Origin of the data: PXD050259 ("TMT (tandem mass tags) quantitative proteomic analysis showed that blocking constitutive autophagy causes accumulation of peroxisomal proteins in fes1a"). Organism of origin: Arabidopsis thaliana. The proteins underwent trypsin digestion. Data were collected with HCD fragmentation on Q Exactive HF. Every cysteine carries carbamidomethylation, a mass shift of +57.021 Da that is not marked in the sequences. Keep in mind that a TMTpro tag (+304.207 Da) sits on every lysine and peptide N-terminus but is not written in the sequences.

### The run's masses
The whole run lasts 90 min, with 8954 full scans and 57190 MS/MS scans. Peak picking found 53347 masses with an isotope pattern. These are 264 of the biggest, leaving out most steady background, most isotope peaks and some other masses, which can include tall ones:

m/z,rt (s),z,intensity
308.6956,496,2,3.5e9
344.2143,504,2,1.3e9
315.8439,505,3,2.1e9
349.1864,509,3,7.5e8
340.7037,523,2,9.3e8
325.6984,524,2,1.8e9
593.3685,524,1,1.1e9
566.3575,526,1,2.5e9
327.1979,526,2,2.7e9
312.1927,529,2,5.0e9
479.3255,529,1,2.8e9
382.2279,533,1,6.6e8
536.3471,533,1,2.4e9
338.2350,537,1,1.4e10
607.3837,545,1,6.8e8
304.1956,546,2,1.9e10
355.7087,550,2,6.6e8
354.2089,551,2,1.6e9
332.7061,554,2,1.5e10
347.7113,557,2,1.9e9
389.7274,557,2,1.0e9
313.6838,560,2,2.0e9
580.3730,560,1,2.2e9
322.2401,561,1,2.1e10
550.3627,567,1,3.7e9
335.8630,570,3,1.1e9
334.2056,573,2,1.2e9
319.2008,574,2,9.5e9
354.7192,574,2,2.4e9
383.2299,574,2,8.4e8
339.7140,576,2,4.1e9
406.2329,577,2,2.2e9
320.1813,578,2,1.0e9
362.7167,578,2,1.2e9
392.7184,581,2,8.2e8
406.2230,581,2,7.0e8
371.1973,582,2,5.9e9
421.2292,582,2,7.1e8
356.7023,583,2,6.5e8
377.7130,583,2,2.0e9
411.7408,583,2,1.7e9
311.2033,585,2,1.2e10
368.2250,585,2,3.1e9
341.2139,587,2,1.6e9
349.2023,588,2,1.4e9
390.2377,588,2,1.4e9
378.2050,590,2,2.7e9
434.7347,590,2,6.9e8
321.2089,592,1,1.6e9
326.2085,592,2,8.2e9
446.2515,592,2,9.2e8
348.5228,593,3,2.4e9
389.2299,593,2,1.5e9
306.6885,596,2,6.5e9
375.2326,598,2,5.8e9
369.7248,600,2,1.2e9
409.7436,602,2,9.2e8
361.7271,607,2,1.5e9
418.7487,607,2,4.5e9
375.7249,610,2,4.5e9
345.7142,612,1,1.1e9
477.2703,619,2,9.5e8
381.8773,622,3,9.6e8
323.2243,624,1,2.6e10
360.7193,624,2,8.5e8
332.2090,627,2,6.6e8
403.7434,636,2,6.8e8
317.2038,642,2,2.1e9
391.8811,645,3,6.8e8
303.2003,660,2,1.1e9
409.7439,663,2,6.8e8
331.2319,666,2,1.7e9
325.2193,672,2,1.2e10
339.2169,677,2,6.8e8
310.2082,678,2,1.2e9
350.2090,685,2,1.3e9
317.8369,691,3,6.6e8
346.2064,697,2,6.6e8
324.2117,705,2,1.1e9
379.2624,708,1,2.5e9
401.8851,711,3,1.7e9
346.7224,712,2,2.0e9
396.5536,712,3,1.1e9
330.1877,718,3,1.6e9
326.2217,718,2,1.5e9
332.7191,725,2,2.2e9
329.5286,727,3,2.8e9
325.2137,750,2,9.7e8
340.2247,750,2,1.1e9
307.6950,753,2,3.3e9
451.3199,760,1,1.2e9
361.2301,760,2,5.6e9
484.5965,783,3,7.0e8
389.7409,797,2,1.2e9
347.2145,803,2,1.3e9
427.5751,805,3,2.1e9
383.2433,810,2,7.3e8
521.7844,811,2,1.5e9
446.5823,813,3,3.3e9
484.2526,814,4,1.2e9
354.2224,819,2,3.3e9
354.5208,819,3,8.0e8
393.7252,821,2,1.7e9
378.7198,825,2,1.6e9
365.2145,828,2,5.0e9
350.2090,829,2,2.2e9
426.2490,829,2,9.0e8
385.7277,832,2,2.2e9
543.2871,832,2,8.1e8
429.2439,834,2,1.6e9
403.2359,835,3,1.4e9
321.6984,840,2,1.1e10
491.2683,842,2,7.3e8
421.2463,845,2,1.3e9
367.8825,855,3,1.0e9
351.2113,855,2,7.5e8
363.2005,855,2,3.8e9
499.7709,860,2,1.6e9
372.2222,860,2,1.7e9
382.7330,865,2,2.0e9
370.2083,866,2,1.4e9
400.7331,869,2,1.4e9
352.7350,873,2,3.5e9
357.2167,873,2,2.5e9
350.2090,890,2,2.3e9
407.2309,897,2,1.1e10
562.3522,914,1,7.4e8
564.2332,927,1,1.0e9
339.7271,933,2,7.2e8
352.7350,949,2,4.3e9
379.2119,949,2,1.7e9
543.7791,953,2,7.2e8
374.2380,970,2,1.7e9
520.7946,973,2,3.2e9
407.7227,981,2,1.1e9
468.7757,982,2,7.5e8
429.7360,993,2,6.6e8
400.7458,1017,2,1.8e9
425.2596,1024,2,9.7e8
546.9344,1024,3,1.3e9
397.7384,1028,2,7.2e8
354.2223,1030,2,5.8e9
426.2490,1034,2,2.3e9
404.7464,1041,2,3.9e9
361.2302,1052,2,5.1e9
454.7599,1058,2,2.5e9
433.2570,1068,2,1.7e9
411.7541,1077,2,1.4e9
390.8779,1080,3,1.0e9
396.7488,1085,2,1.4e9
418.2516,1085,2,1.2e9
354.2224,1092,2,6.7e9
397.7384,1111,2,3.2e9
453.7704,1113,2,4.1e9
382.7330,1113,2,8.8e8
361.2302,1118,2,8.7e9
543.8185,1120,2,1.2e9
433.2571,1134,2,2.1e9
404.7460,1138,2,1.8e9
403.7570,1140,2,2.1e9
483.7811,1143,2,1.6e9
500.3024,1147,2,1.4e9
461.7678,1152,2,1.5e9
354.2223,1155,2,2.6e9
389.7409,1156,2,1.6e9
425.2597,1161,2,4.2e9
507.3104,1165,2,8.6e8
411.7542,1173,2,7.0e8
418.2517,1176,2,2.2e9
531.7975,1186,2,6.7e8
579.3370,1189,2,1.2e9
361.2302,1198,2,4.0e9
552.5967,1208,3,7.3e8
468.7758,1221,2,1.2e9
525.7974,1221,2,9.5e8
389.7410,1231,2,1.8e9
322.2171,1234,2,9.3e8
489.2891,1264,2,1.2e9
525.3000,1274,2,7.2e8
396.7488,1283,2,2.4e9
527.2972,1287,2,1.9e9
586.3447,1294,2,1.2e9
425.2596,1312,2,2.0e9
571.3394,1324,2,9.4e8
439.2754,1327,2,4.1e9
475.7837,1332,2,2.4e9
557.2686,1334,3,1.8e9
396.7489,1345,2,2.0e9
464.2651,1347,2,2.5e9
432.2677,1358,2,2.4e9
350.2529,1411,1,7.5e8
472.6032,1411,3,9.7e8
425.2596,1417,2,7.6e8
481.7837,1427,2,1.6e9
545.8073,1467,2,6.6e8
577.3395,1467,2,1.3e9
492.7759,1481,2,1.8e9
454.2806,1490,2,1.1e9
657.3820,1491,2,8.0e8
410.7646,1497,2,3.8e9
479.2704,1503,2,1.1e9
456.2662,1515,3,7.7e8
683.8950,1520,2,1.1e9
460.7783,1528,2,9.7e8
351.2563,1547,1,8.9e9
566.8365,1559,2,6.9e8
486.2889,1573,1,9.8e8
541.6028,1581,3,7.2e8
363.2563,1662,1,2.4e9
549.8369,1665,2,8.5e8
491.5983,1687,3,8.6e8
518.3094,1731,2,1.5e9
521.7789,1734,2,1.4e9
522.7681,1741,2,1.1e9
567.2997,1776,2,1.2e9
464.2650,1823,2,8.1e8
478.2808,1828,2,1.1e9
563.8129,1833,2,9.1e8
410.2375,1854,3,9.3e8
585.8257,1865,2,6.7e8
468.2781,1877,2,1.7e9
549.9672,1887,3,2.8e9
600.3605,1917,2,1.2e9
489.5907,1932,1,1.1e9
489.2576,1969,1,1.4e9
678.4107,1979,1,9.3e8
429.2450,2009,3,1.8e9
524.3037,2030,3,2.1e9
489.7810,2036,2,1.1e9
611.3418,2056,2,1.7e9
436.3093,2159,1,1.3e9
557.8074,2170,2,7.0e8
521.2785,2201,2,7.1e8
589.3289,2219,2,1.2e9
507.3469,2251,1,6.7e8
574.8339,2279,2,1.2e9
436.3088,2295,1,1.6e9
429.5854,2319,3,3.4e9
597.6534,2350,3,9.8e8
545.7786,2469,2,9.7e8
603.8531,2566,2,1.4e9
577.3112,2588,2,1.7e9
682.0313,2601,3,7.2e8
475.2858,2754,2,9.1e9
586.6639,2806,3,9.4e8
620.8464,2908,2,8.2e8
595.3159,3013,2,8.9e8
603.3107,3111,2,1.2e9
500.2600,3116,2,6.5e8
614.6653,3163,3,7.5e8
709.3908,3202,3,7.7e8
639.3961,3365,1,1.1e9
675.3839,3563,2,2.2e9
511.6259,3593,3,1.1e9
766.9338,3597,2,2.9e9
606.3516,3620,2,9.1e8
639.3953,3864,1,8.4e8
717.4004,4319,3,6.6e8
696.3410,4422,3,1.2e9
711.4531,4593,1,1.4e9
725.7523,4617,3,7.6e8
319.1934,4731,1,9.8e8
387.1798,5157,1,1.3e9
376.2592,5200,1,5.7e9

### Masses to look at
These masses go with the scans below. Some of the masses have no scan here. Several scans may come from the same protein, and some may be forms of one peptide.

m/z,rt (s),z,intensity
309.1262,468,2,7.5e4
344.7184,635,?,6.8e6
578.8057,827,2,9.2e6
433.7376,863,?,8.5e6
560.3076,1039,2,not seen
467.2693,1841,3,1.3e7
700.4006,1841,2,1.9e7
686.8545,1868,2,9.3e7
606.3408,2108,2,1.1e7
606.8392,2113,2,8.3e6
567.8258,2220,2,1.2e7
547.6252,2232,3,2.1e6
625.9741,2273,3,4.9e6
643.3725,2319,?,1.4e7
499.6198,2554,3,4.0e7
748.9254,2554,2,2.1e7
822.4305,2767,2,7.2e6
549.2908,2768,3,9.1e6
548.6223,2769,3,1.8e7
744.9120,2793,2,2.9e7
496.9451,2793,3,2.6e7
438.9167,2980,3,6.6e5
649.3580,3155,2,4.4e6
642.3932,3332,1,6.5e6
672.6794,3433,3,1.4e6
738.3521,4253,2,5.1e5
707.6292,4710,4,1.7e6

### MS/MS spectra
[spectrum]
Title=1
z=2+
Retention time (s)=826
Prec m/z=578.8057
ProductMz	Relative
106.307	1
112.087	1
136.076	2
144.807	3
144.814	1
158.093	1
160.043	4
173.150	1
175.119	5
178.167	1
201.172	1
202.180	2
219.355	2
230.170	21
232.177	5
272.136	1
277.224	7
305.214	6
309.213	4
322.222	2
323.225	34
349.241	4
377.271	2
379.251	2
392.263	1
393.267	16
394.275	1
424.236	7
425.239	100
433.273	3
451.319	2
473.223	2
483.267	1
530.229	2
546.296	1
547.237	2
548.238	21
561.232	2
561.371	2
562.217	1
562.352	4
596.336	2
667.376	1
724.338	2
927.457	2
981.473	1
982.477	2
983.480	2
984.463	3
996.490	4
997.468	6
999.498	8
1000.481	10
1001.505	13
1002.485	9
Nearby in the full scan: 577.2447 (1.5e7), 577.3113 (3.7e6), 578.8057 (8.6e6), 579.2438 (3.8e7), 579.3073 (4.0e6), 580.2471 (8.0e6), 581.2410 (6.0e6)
Identified fragments: 175.119 -> y1, 724.338 -> y6, 433.273 -> b1, 596.336 -> b2, 667.376 -> b3, 158.093 -> y1-NH3, 272.136 -> y2-NH3, 112.087 -> imm R-NH3, 136.076 -> imm Y, 305.214 -> cleaved tag
Matches:
* QYANSNR, probability 90%

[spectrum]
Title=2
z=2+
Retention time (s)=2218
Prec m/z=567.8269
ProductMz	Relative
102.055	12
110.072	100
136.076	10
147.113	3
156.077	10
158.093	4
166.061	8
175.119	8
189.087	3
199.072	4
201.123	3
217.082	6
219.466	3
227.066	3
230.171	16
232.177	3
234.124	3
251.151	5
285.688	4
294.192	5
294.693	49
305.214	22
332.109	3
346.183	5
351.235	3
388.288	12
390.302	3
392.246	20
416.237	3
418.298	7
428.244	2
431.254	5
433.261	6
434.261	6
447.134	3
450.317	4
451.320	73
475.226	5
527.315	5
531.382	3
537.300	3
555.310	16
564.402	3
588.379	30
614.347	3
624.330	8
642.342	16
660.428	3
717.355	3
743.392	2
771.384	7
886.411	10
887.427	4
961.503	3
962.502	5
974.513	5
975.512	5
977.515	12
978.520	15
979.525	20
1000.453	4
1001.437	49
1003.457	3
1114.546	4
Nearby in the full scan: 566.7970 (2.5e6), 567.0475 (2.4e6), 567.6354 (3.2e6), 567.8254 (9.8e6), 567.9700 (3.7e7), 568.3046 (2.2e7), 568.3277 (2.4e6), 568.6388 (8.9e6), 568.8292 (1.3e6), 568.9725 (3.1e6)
Identified fragments: 175.119 -> y1, 346.183 -> y3, 475.226 -> y4, 717.355 -> y6, 418.298 -> b1, 531.382 -> b2, 660.428 -> b3, 158.093 -> y1-NH3, 390.302 -> a1, 102.055 -> imm E, 305.214 -> cleaved tag
Matches:
* LIEENGR, probability 70%
* LIEGQDR, probability 15%
More than one peptide fits the precursor and some of the fragments.
Likely co-fragmented peptide: SYSEDDIHK (3+), giving 451.320 -> y1, 555.310 -> b2, 588.379 -> y2, 642.342 -> b3, 771.384 -> b4, 886.411 -> b5, 1001.437 -> b6

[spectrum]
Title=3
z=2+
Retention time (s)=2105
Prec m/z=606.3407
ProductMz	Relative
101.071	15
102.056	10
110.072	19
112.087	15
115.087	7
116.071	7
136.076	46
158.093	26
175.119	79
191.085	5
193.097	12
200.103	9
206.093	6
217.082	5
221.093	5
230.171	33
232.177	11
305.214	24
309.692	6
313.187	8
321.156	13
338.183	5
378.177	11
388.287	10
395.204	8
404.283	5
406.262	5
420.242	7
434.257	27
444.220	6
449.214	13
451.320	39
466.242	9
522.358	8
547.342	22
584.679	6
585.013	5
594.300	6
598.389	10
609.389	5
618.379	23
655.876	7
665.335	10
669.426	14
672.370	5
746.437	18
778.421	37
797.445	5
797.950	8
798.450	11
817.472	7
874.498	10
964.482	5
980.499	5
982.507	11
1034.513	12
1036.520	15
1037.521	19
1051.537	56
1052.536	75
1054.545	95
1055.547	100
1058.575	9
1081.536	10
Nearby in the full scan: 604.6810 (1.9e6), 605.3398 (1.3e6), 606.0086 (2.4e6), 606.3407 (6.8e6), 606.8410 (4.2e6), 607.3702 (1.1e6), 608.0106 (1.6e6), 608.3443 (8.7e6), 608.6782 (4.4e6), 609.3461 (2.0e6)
Identified fragments: 175.119 -> y1, 338.183 -> y2, 395.204 -> y3, 466.242 -> y4, 594.300 -> y5, 665.335 -> y6, 778.421 -> y7, 434.257 -> b1, 547.342 -> b2, 618.379 -> b3, 746.437 -> b4, 817.472 -> b5, 874.498 -> b6, 158.093 -> y1-NH3, 321.156 -> y2-NH3, 378.177 -> y3-NH3, 449.214 -> y4-NH3, 406.262 -> a1, 313.187 -> LAQ internal, 101.071 -> imm Q, 102.056 -> imm E, 112.087 -> imm R-NH3, 136.076 -> imm Y, 305.214 -> cleaved tag
Matches:
* ELAQAGYR, probability 99%

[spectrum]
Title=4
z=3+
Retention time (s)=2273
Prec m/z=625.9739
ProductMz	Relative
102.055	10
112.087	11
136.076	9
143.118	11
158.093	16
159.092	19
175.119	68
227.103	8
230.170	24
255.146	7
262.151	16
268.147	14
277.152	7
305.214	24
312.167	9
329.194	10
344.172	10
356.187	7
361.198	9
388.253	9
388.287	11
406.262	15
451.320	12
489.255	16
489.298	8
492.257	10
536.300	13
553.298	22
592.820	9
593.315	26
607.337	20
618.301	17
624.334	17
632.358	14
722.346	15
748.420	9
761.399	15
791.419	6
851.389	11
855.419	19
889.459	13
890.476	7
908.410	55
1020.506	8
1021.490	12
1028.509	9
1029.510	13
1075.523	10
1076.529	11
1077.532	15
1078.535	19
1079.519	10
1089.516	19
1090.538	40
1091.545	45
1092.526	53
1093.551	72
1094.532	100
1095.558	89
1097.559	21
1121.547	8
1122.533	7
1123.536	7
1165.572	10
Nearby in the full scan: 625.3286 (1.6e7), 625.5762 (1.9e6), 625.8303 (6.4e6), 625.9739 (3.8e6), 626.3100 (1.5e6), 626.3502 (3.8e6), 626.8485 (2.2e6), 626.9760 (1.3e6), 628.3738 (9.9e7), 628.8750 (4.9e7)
Identified fragments: 175.119 -> y1, 329.194 -> y3, 492.257 -> y4, 722.346 -> y6, 851.389 -> y7, 908.410 -> y8, 1021.490 -> y9, 406.262 -> b1, 553.298 -> b2, 624.334 -> b3, 855.419 -> b6, 158.093 -> y1-NH3, 255.146 -> y2-NH3, 312.167 -> y3-NH3, 489.298 -> b2-CH4SO, 791.419 -> b6-CH4SO, 102.055 -> imm E, 112.087 -> imm R-NH3, 136.076 -> imm Y, 305.214 -> cleaved tag
Matches:
* TM(ox)ASSGIGEETYGPR, probability 99%

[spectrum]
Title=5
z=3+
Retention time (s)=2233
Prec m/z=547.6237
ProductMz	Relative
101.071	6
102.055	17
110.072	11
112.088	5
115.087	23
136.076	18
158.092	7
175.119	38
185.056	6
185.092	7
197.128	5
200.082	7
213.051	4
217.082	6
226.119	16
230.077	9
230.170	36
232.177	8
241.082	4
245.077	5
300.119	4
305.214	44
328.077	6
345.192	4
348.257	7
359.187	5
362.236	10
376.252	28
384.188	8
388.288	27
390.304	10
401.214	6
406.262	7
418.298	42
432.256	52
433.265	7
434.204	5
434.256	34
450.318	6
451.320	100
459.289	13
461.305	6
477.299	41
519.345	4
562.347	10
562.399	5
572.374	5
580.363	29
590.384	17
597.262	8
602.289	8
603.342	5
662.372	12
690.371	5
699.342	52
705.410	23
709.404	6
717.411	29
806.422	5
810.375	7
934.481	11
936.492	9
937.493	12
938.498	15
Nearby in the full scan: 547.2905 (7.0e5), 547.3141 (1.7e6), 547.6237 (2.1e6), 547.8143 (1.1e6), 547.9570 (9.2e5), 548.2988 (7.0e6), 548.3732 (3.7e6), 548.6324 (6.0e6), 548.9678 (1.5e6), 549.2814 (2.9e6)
Identified fragments: 175.119 -> y1, 401.214 -> y3, 602.289 -> y5, 699.342 -> y6, 418.298 -> b1, 717.411 -> b4, 158.092 -> y1-NH3, 384.188 -> y3-NH3, 810.375 -> y7-NH3, 390.304 -> a1, 300.119 -> PSD internal, 101.071 -> imm Q, 102.055 -> imm E, 112.088 -> imm R-NH3, 305.214 -> cleaved tag
Matches:
* LPSDPQPSNPER, probability 99%
Likely co-fragmented peptide: ATLDNDEEK (3+), giving 451.320 -> y1, 477.299 -> b2, 580.363 -> y2, 590.384 -> b3, 705.410 -> b4, 709.404 -> y3, 934.481 -> b6

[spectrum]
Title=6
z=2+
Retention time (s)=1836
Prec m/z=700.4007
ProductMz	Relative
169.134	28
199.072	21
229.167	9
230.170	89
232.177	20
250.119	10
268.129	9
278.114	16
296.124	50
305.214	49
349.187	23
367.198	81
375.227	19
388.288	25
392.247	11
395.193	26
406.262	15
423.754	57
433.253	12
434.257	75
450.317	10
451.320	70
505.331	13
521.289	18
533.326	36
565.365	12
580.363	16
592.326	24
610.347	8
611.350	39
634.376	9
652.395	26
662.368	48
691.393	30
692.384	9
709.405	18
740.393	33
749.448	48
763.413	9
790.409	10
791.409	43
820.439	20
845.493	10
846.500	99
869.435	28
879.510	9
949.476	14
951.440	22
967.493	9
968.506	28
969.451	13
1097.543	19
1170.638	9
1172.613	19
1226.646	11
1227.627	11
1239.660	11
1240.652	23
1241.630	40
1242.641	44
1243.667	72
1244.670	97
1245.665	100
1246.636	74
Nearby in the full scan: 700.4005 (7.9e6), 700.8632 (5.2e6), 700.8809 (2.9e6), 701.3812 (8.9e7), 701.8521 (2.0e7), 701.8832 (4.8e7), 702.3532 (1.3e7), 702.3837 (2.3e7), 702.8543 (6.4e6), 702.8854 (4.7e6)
Identified fragments: 451.320 -> y1, 580.363 -> y2, 709.405 -> y3, 879.510 -> y5, 392.247 -> b1, 521.289 -> b2, 592.326 -> b3, 691.393 -> b4, 820.439 -> b5, 949.476 -> b6, 692.384 -> y3-NH3, 305.214 -> cleaved tag
Matches:
* SEAVEEK, probability 90%

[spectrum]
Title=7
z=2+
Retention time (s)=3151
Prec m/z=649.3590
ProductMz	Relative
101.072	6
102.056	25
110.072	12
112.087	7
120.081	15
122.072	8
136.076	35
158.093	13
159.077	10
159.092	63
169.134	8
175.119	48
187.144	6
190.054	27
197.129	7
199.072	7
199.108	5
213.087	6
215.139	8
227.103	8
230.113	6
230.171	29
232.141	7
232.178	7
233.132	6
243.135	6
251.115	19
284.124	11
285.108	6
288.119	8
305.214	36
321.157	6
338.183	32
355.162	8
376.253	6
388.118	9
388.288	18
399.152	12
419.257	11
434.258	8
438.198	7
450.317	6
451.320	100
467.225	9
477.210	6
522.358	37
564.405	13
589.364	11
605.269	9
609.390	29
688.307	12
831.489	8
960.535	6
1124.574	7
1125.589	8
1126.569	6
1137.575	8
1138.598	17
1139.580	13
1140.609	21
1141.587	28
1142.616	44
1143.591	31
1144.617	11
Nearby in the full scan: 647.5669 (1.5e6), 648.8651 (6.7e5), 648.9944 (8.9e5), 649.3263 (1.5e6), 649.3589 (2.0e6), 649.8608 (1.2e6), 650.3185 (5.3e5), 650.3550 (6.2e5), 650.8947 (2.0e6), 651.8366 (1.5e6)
Identified fragments: 175.119 -> y1, 338.183 -> y2, 467.225 -> y3, 419.257 -> b1, 589.364 -> b3, 831.489 -> b5, 960.535 -> b6, 158.093 -> y1-NH3, 321.157 -> y2-NH3, 102.056 -> imm E, 112.087 -> imm R-NH3, 136.076 -> imm Y, 305.214 -> cleaved tag
Matches:
* NLGLEEYR, probability 99%

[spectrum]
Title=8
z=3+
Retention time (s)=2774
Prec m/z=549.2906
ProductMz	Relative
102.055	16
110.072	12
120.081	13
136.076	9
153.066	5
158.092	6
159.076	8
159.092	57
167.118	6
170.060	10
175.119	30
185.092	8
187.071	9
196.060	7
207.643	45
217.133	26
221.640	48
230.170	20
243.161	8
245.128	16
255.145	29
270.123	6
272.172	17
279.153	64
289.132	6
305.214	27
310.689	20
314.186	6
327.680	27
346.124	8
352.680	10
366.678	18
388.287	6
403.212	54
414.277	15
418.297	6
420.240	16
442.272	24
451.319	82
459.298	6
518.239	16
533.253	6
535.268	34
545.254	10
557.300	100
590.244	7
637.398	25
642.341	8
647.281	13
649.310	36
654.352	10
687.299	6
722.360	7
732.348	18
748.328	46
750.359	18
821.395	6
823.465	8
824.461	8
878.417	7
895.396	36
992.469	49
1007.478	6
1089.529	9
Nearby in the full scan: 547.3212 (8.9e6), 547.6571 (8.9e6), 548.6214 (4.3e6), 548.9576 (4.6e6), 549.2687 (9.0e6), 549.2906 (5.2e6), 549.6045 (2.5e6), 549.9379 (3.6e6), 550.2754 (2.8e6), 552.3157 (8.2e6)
Identified fragments: 451.319 -> y1, 637.398 -> y2, 823.465 -> y4, 420.240 -> b1, 535.268 -> b2, 649.310 -> b3, 750.359 -> b4, 821.395 -> b5, 878.417 -> b6, 310.689 -> y2-NH3²⁺, 732.348 -> b4-H2O, 722.360 -> a4, 102.055 -> imm E, 159.092 -> imm W, 305.214 -> cleaved tag, 824.461 -> y4 iso1
Matches:
* DDNTAGEWK picked at isotope +2, probability 99%

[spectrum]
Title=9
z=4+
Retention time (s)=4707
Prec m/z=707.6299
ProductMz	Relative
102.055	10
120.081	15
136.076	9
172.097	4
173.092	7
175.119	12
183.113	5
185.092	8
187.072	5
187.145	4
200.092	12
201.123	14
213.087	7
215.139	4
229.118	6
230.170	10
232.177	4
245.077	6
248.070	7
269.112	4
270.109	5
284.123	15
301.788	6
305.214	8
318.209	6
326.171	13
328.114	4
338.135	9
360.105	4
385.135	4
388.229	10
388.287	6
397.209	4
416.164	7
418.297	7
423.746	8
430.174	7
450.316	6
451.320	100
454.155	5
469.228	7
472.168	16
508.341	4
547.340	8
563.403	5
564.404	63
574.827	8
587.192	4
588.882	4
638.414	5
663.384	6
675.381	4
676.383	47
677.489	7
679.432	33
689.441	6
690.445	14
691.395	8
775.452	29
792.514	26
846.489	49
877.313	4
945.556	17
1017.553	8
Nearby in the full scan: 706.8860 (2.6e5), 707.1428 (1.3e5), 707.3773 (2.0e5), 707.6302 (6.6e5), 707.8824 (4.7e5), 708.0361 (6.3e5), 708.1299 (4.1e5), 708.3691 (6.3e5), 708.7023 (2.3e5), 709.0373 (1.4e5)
Identified fragments: 451.320 -> y1, 564.404 -> y2, 679.432 -> y3, 792.514 -> y4, 418.297 -> b1, 547.340 -> b2, 676.383 -> b3, 775.452 -> b4, 846.489 -> b5, 945.556 -> b6, 183.113 -> VT-H2O internal, 187.072 -> GE internal, 187.145 -> TI-CO internal, 201.123 -> VT internal, 215.139 -> TI internal, 229.118 -> EV internal, 245.077 -> ED internal, 360.105 -> DED internal, 102.055 -> imm E, 305.214 -> cleaved tag
Matches:
* LEEVAVTTGEEDEDTILDLK, probability 99%

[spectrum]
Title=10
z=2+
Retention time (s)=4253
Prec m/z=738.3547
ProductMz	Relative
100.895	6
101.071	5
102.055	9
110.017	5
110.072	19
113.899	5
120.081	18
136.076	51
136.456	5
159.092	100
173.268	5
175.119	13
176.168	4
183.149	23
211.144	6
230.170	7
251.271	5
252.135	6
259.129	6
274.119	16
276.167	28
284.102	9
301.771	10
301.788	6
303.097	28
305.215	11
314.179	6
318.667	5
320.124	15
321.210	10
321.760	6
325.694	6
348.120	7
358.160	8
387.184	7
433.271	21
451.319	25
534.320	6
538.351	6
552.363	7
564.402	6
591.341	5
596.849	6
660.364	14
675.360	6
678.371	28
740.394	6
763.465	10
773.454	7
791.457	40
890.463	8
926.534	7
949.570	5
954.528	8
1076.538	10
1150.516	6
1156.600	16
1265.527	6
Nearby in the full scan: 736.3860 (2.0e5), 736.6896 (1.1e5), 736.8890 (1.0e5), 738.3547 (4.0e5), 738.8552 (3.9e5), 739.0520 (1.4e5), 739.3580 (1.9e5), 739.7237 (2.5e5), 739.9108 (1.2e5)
Identified fragments: 320.124 -> y2, 433.271 -> b1, 534.320 -> b2, 591.341 -> b3, 678.371 -> b4, 791.457 -> b5, 954.528 -> b6, 660.364 -> b4-H2O, 773.454 -> b5-H2O, 763.465 -> a5, 101.071 -> imm Q, 136.076 -> imm Y, 159.092 -> imm W, 305.215 -> cleaved tag
Matches:
* QTGSLYSDWD, probability 99%

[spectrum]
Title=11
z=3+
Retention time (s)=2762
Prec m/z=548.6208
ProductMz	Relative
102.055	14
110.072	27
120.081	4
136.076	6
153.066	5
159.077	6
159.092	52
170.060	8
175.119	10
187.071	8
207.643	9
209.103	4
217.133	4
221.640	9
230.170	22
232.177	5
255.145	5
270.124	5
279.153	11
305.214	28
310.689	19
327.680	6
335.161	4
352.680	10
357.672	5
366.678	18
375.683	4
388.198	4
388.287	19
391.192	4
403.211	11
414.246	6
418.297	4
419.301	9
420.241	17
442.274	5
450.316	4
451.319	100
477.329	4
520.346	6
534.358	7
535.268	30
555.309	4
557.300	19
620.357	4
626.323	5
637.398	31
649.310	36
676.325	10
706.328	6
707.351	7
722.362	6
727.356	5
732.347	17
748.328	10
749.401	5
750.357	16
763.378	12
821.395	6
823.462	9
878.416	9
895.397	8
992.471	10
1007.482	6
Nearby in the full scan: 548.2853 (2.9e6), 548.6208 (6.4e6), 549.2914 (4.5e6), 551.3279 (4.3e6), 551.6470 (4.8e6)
Identified fragments: 451.319 -> y1, 637.398 -> y2, 823.462 -> y4, 420.241 -> b1, 535.268 -> b2, 649.310 -> b3, 750.357 -> b4, 821.395 -> b5, 878.416 -> b6, 310.689 -> y2-NH3²⁺, 732.347 -> b4-H2O, 722.362 -> a4, 159.077 -> GE-CO internal, 187.071 -> GE internal, 102.055 -> imm E, 159.092 -> imm W, 305.214 -> cleaved tag
Matches:
* DDNTAGEWK, probability 99%

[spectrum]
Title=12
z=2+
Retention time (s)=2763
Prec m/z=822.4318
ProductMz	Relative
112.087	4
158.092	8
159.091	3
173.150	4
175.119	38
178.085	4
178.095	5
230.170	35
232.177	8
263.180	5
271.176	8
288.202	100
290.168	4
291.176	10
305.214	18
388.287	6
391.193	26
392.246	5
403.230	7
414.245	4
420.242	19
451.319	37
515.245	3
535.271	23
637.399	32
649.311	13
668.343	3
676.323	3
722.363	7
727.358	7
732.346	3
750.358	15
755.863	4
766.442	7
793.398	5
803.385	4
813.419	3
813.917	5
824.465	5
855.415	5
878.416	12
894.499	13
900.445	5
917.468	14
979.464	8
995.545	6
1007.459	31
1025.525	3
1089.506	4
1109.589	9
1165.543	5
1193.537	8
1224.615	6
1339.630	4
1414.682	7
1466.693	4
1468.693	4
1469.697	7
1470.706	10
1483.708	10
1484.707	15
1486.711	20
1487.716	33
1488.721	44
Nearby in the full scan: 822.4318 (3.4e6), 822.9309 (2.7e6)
Same neutral mass as scan 11, in a different charge state and at about the same time. Shared peaks include that scan's b1, b2, b3, b4, b6, y1 and y2.
Identified fragments: 451.319 -> y1, 637.399 -> y2, 766.442 -> y3, 894.499 -> y5, 995.545 -> y6, 1109.589 -> y7, 1224.615 -> y8, 420.242 -> b1, 535.271 -> b2, 649.311 -> b3, 750.358 -> b4, 878.416 -> b6, 1007.459 -> b7, 1193.537 -> b8, 403.230 -> y4-H2O²⁺, 732.346 -> b4-H2O, 803.385 -> b5-H2O, 392.246 -> a1, 722.363 -> a4, 979.464 -> a7, 1165.543 -> a8, 813.419 -> parent-H2O²⁺, 813.917 -> parent-NH3²⁺, 159.091 -> imm W, 305.214 -> cleaved tag
Matches:
* DDNTAGEWK, probability 99%

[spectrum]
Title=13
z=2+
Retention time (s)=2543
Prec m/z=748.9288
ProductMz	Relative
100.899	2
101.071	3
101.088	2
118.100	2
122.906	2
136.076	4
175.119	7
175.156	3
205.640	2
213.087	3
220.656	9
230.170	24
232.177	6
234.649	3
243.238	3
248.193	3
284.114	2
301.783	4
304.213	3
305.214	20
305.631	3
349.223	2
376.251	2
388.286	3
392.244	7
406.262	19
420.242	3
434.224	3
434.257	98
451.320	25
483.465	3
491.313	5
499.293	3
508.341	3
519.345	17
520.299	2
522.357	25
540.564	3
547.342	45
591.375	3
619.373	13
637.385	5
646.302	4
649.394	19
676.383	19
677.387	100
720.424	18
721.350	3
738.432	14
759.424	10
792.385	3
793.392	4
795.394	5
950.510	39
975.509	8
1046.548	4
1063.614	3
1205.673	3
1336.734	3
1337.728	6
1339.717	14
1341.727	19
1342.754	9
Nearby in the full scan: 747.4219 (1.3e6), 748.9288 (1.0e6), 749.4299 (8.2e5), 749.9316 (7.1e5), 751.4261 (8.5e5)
Identified fragments: 451.320 -> y1, 522.357 -> y2, 637.385 -> y3, 738.432 -> y4, 950.510 -> y6, 434.257 -> b1, 547.342 -> b2, 759.424 -> b4, 619.373 -> y3-H2O, 720.424 -> y4-H2O, 406.262 -> a1, 519.345 -> a2, 213.087 -> PD internal, 305.214 -> cleaved tag
Matches:
* EIPDTDAK, probability 99%

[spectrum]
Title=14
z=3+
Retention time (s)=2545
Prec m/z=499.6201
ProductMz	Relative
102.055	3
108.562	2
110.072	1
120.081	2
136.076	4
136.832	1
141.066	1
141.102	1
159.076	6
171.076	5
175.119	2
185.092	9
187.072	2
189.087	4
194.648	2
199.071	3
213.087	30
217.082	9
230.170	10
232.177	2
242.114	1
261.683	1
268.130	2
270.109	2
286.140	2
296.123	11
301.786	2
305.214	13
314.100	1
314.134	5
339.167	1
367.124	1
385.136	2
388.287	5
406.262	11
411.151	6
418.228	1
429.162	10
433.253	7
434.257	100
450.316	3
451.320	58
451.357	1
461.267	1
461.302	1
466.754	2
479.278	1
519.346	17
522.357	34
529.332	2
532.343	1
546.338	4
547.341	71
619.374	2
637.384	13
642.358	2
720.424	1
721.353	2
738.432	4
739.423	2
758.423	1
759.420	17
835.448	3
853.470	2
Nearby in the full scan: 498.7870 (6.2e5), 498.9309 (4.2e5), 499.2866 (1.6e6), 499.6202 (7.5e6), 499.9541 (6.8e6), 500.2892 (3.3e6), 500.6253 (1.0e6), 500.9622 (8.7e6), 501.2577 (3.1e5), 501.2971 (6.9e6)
Same neutral mass as scan 13, at another charge and at about the same time. Recurring here: scan 13's b1, b2, b4, y1, y2, y3 and y4.
Identified fragments: 451.320 -> y1, 522.357 -> y2, 261.683 -> y2²⁺, 637.384 -> y3, 738.432 -> y4, 434.257 -> b1, 547.341 -> b2, 759.420 -> b4, 619.374 -> y3-H2O, 720.424 -> y4-H2O, 835.448 -> y5-H2O, 418.228 -> y5-H2O²⁺, 466.754 -> y6-H2O²⁺, 529.332 -> b2-H2O, 406.262 -> a1, 519.346 -> a2, 159.076 -> DA-CO internal, 185.092 -> PD-CO internal, 187.072 -> DA internal, 189.087 -> DT-CO internal, 199.071 -> DT-H2O internal, 213.087 -> PD internal, 217.082 -> DT internal, 296.123 -> PDT-H2O internal, 314.134 -> PDT internal, 429.162 -> PDTD internal, 102.055 -> imm E, 305.214 -> cleaved tag
Matches:
* EIPDTDAK, probability 99%

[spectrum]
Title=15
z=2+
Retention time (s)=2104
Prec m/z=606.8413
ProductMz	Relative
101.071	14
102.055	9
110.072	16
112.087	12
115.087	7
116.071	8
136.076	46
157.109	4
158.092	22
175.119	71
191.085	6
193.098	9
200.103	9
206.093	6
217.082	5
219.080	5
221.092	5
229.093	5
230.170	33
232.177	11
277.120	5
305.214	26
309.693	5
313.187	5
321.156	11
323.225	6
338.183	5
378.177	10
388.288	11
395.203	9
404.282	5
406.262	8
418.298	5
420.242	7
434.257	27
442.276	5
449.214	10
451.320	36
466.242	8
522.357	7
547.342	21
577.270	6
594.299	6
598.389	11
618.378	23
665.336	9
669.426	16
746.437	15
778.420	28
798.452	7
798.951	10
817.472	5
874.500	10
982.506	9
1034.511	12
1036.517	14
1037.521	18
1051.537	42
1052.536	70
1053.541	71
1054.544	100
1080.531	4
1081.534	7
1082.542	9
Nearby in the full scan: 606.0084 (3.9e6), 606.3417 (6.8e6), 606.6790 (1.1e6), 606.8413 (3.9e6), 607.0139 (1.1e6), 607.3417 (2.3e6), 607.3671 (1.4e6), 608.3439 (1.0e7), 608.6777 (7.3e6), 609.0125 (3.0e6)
Identified fragments: 175.119 -> y1, 338.183 -> y2, 395.203 -> y3, 466.242 -> y4, 594.299 -> y5, 665.336 -> y6, 778.420 -> y7, 434.257 -> b1, 547.342 -> b2, 618.378 -> b3, 746.437 -> b4, 817.472 -> b5, 874.500 -> b6, 157.109 -> y1-H2O, 158.092 -> y1-NH3, 321.156 -> y2-NH3, 378.177 -> y3-NH3, 449.214 -> y4-NH3, 577.270 -> y5-NH3, 406.262 -> a1, 313.187 -> LAQ internal, 101.071 -> imm Q, 102.055 -> imm E, 112.087 -> imm R-NH3, 136.076 -> imm Y, 305.214 -> cleaved tag
Matches:
* ELAQAGYR picked at isotope +1, probability 99%

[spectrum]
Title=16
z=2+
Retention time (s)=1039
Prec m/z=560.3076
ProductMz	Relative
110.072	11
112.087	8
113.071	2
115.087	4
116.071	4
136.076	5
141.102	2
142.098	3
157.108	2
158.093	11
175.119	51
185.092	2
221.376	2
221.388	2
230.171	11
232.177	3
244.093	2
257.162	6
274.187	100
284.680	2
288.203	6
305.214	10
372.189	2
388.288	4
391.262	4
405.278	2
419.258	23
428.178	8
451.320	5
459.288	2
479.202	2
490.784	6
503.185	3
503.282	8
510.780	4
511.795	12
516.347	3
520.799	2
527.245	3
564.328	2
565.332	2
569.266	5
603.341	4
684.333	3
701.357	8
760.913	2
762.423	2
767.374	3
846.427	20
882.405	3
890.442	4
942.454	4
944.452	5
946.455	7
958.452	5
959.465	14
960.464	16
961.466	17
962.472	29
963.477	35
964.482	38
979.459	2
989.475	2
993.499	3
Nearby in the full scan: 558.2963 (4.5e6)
Identified fragments: nothing assigned
Matches: no reliable match

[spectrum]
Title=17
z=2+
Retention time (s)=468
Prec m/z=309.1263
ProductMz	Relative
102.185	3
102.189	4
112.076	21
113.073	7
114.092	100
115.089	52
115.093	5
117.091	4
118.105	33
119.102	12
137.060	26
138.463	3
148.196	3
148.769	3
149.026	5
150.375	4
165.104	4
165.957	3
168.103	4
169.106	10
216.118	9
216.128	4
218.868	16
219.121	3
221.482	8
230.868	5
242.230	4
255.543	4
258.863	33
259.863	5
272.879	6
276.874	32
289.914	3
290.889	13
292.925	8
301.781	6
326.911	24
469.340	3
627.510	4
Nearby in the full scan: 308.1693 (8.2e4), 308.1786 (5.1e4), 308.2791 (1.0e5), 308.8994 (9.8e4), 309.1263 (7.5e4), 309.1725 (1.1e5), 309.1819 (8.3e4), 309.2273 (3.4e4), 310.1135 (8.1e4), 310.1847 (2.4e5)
Identified fragments: nothing assigned
Matches: unknown

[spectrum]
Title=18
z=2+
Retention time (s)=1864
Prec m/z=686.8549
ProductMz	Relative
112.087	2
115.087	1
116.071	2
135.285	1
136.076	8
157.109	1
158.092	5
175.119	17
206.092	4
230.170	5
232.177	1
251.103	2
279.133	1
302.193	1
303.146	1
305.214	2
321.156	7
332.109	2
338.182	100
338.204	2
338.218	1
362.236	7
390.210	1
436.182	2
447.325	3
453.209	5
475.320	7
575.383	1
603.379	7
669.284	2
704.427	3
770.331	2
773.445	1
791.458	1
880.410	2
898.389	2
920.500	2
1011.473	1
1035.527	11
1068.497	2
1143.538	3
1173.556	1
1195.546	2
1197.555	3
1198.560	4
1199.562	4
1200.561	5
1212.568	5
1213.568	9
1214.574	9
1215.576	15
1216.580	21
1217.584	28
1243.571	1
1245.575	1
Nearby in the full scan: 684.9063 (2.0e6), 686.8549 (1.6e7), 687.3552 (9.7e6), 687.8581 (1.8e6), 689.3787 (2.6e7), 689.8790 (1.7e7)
Identified fragments: 175.119 -> y1, 338.182 -> y2, 453.209 -> y3, 669.284 -> y5, 770.331 -> y6, 898.389 -> y7, 1011.473 -> y8, 362.236 -> b1, 475.320 -> b2, 603.379 -> b3, 704.427 -> b4, 791.458 -> b5, 920.500 -> b6, 1035.527 -> b7, 157.109 -> y1-H2O, 158.092 -> y1-NH3, 321.156 -> y2-NH3, 436.182 -> y3-NH3, 773.445 -> b5-H2O, 447.325 -> a2, 575.383 -> a3, 332.109 -> SED internal, 112.087 -> imm R-NH3, 136.076 -> imm Y, 305.214 -> cleaved tag
Matches:
* GIQTSEDYR, probability 99%

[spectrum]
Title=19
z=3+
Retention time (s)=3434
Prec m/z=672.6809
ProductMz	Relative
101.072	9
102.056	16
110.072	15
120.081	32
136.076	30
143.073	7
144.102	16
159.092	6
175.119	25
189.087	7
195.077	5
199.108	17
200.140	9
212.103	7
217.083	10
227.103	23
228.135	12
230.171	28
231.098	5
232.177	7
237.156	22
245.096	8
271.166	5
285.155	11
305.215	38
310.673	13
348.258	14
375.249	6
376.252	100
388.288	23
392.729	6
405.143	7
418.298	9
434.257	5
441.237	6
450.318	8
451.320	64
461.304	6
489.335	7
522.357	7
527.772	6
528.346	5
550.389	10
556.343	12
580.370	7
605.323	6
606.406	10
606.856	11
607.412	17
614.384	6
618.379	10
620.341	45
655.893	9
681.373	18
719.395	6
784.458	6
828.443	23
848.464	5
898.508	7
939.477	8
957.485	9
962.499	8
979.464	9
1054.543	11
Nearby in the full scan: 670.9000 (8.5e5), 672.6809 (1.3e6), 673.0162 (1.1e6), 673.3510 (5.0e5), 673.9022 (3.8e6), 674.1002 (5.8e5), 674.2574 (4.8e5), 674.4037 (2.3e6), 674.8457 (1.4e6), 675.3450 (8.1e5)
Identified fragments: 681.373 -> y3, 828.443 -> y4, 957.485 -> y5, 1054.543 -> y6, 527.772 -> y6²⁺, 376.252 -> b1, 620.341 -> b3, 962.499 -> b6, 939.477 -> y5-H2O, 556.343 -> b3-CH4SO, 784.458 -> b5-CH4SO, 348.258 -> a1, 102.056 -> imm E, 120.081 -> imm F, 305.215 -> cleaved tag
Matches:
* APM(ox)IDNPEFKDD, probability 99%

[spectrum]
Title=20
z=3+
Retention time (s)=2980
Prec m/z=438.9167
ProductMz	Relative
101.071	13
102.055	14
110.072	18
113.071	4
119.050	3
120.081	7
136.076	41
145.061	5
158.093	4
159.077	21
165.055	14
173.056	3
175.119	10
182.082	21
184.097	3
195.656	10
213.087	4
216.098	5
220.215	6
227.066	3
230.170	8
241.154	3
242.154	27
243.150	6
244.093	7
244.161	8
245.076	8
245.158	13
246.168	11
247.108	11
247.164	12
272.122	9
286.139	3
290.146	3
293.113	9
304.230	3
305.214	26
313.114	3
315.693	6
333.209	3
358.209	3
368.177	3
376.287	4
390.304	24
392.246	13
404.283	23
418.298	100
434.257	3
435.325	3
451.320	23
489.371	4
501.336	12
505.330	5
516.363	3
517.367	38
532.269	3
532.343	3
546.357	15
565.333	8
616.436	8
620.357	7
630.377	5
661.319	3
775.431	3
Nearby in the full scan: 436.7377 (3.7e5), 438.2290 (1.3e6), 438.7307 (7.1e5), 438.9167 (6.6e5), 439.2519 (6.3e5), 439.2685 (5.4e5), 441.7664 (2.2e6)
Identified fragments: 175.119 -> y1, 290.146 -> y2, 532.269 -> y4, 661.319 -> y5, 418.298 -> b1, 517.367 -> b2, 158.093 -> y1-NH3, 390.304 -> a1, 489.371 -> a2, 102.055 -> imm E, 110.072 -> imm H, 305.214 -> cleaved tag
Matches:
* LVHELEDR, probability 75%

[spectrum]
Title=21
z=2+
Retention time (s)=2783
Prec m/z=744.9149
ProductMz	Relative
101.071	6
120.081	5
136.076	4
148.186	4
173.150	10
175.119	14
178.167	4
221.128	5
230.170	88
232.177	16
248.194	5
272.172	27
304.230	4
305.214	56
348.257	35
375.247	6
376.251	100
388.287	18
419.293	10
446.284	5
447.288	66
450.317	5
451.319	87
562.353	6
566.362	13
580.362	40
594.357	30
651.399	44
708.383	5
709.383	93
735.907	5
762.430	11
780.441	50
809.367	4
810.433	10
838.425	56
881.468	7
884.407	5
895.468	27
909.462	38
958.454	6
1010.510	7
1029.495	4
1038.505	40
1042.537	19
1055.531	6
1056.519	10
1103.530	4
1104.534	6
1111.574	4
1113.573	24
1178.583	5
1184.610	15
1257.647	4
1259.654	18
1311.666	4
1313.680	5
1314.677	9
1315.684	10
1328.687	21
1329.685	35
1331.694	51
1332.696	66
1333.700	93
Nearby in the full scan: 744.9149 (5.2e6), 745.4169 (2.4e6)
Identified fragments: 451.319 -> y1, 580.362 -> y2, 651.399 -> y3, 780.441 -> y4, 895.468 -> y5, 1042.537 -> y6, 1113.573 -> y7, 376.251 -> b1, 447.288 -> b2, 594.357 -> b3, 709.383 -> b4, 838.425 -> b5, 909.462 -> b6, 1038.505 -> b7, 562.353 -> y2-H2O, 762.430 -> y4-H2O, 348.257 -> a1, 419.293 -> a2, 566.362 -> a3, 810.433 -> a5, 881.468 -> a6, 1010.510 -> a7, 735.907 -> parent-H2O²⁺, 120.081 -> imm F, 305.214 -> cleaved tag
Matches:
* AAFDEAEK, probability 99%

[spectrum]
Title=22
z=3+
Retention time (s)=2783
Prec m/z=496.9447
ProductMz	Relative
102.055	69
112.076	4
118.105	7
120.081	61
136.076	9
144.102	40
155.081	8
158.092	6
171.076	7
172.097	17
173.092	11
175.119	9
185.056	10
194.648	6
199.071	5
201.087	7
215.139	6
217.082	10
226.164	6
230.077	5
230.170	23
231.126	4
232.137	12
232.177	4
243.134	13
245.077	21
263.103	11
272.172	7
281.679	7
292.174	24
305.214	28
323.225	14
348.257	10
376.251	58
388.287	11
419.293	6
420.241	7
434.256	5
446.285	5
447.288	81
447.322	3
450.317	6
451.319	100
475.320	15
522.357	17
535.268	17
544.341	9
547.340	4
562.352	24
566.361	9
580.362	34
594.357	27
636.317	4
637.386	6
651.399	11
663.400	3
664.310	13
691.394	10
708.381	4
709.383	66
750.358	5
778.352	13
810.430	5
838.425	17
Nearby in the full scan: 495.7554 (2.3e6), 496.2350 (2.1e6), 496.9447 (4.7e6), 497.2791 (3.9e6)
The same neutral mass as scan 21, at another charge and at about the same time. Shared peaks include that scan's b1, b2, b3, b4, b5, y1, y2 and y3.
Identified fragments: 451.319 -> y1, 226.164 -> y1²⁺, 580.362 -> y2, 651.399 -> y3, 376.251 -> b1, 447.288 -> b2, 594.357 -> b3, 709.383 -> b4, 838.425 -> b5, 562.352 -> y2-H2O, 281.679 -> y2-H2O²⁺, 348.257 -> a1, 419.293 -> a2, 566.361 -> a3, 810.430 -> a5, 173.092 -> EA-CO internal, 201.087 -> EA internal, 217.082 -> DE-CO internal, 245.077 -> DE internal, 263.103 -> FD internal, 102.055 -> imm E, 120.081 -> imm F, 305.214 -> cleaved tag
Matches:
* AAFDEAEK, probability 99%

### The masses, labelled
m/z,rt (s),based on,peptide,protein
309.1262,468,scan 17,not assigned,-
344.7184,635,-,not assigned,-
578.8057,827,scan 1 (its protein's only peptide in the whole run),QYANSNR,BIG2 (rests on one peptide)
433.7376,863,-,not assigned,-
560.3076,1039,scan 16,not assigned,-
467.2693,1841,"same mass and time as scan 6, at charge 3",SEAVEEK,RANBP1B (or a close relative)
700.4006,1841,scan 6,SEAVEEK,RANBP1B (or a close relative)
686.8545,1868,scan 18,GIQTSEDYR,CRT1 (or a close relative)
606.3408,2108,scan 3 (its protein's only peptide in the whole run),ELAQAGYR,STR15 (rests on one peptide)
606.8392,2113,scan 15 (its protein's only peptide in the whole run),ELAQAGYR picked at isotope +1,STR15 (rests on one peptide)
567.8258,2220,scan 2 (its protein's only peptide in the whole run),LIEENGR (uncertain),"RIBA2, if the peptide is right (rests on one peptide)"
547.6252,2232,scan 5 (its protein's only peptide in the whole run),LPSDPQPSNPER,DCAF1 (rests on one peptide)
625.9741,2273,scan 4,TM(ox)ASSGIGEETYGPR,KCS19
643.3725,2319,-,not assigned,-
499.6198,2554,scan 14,EIPDTDAK,CRT1
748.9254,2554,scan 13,EIPDTDAK,CRT1
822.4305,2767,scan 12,DDNTAGEWK,CRT1 (or a close relative)
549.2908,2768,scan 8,DDNTAGEWK picked at isotope +2,CRT1 (or a close relative)
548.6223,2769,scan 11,DDNTAGEWK,CRT1 (or a close relative)
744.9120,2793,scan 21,AAFDEAEK,CRT1 (or a close relative)
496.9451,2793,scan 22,AAFDEAEK,CRT1 (or a close relative)
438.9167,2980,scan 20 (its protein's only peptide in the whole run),LVHELEDR (uncertain),"hypothetical protein (A0A654EKM8), if the peptide is right (rests on one peptide)"
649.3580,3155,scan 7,NLGLEEYR,KCS19
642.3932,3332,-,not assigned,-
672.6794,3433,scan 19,APM(ox)IDNPEFKDD,CRT1
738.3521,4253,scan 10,QTGSLYSDWD,CRT1 (or a close relative)
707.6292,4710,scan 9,LEEVAVTTGEEDEDTILDLK,RANBP1B

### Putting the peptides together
- Scans 4 and 7: 2 peptides of 3-ketoacyl-CoA synthase 19 (KCS19, Q9LZ72). These scans cover residues 63-70 and 75-89 of its 464 residues.
- Scans 6 and 9: 2 peptides of Ran-binding protein 1 homolog b (RANBP1B, Q8RWG8). These scans cover residues 36-55 and 202-208 of its 217 residues. 1 of the peptides could also come from a close relative.
- Scans 8, 10, 11, 12, 13, 14, 18, 19, 21 and 22: 6 peptides of Calreticulin-1 (CRT1, O04151). These scans cover residues 46-54, 68-76, 195-204, 245-252, 295-306 and 360-367 of its 425 residues. 4 of the peptides could also come from a close relative.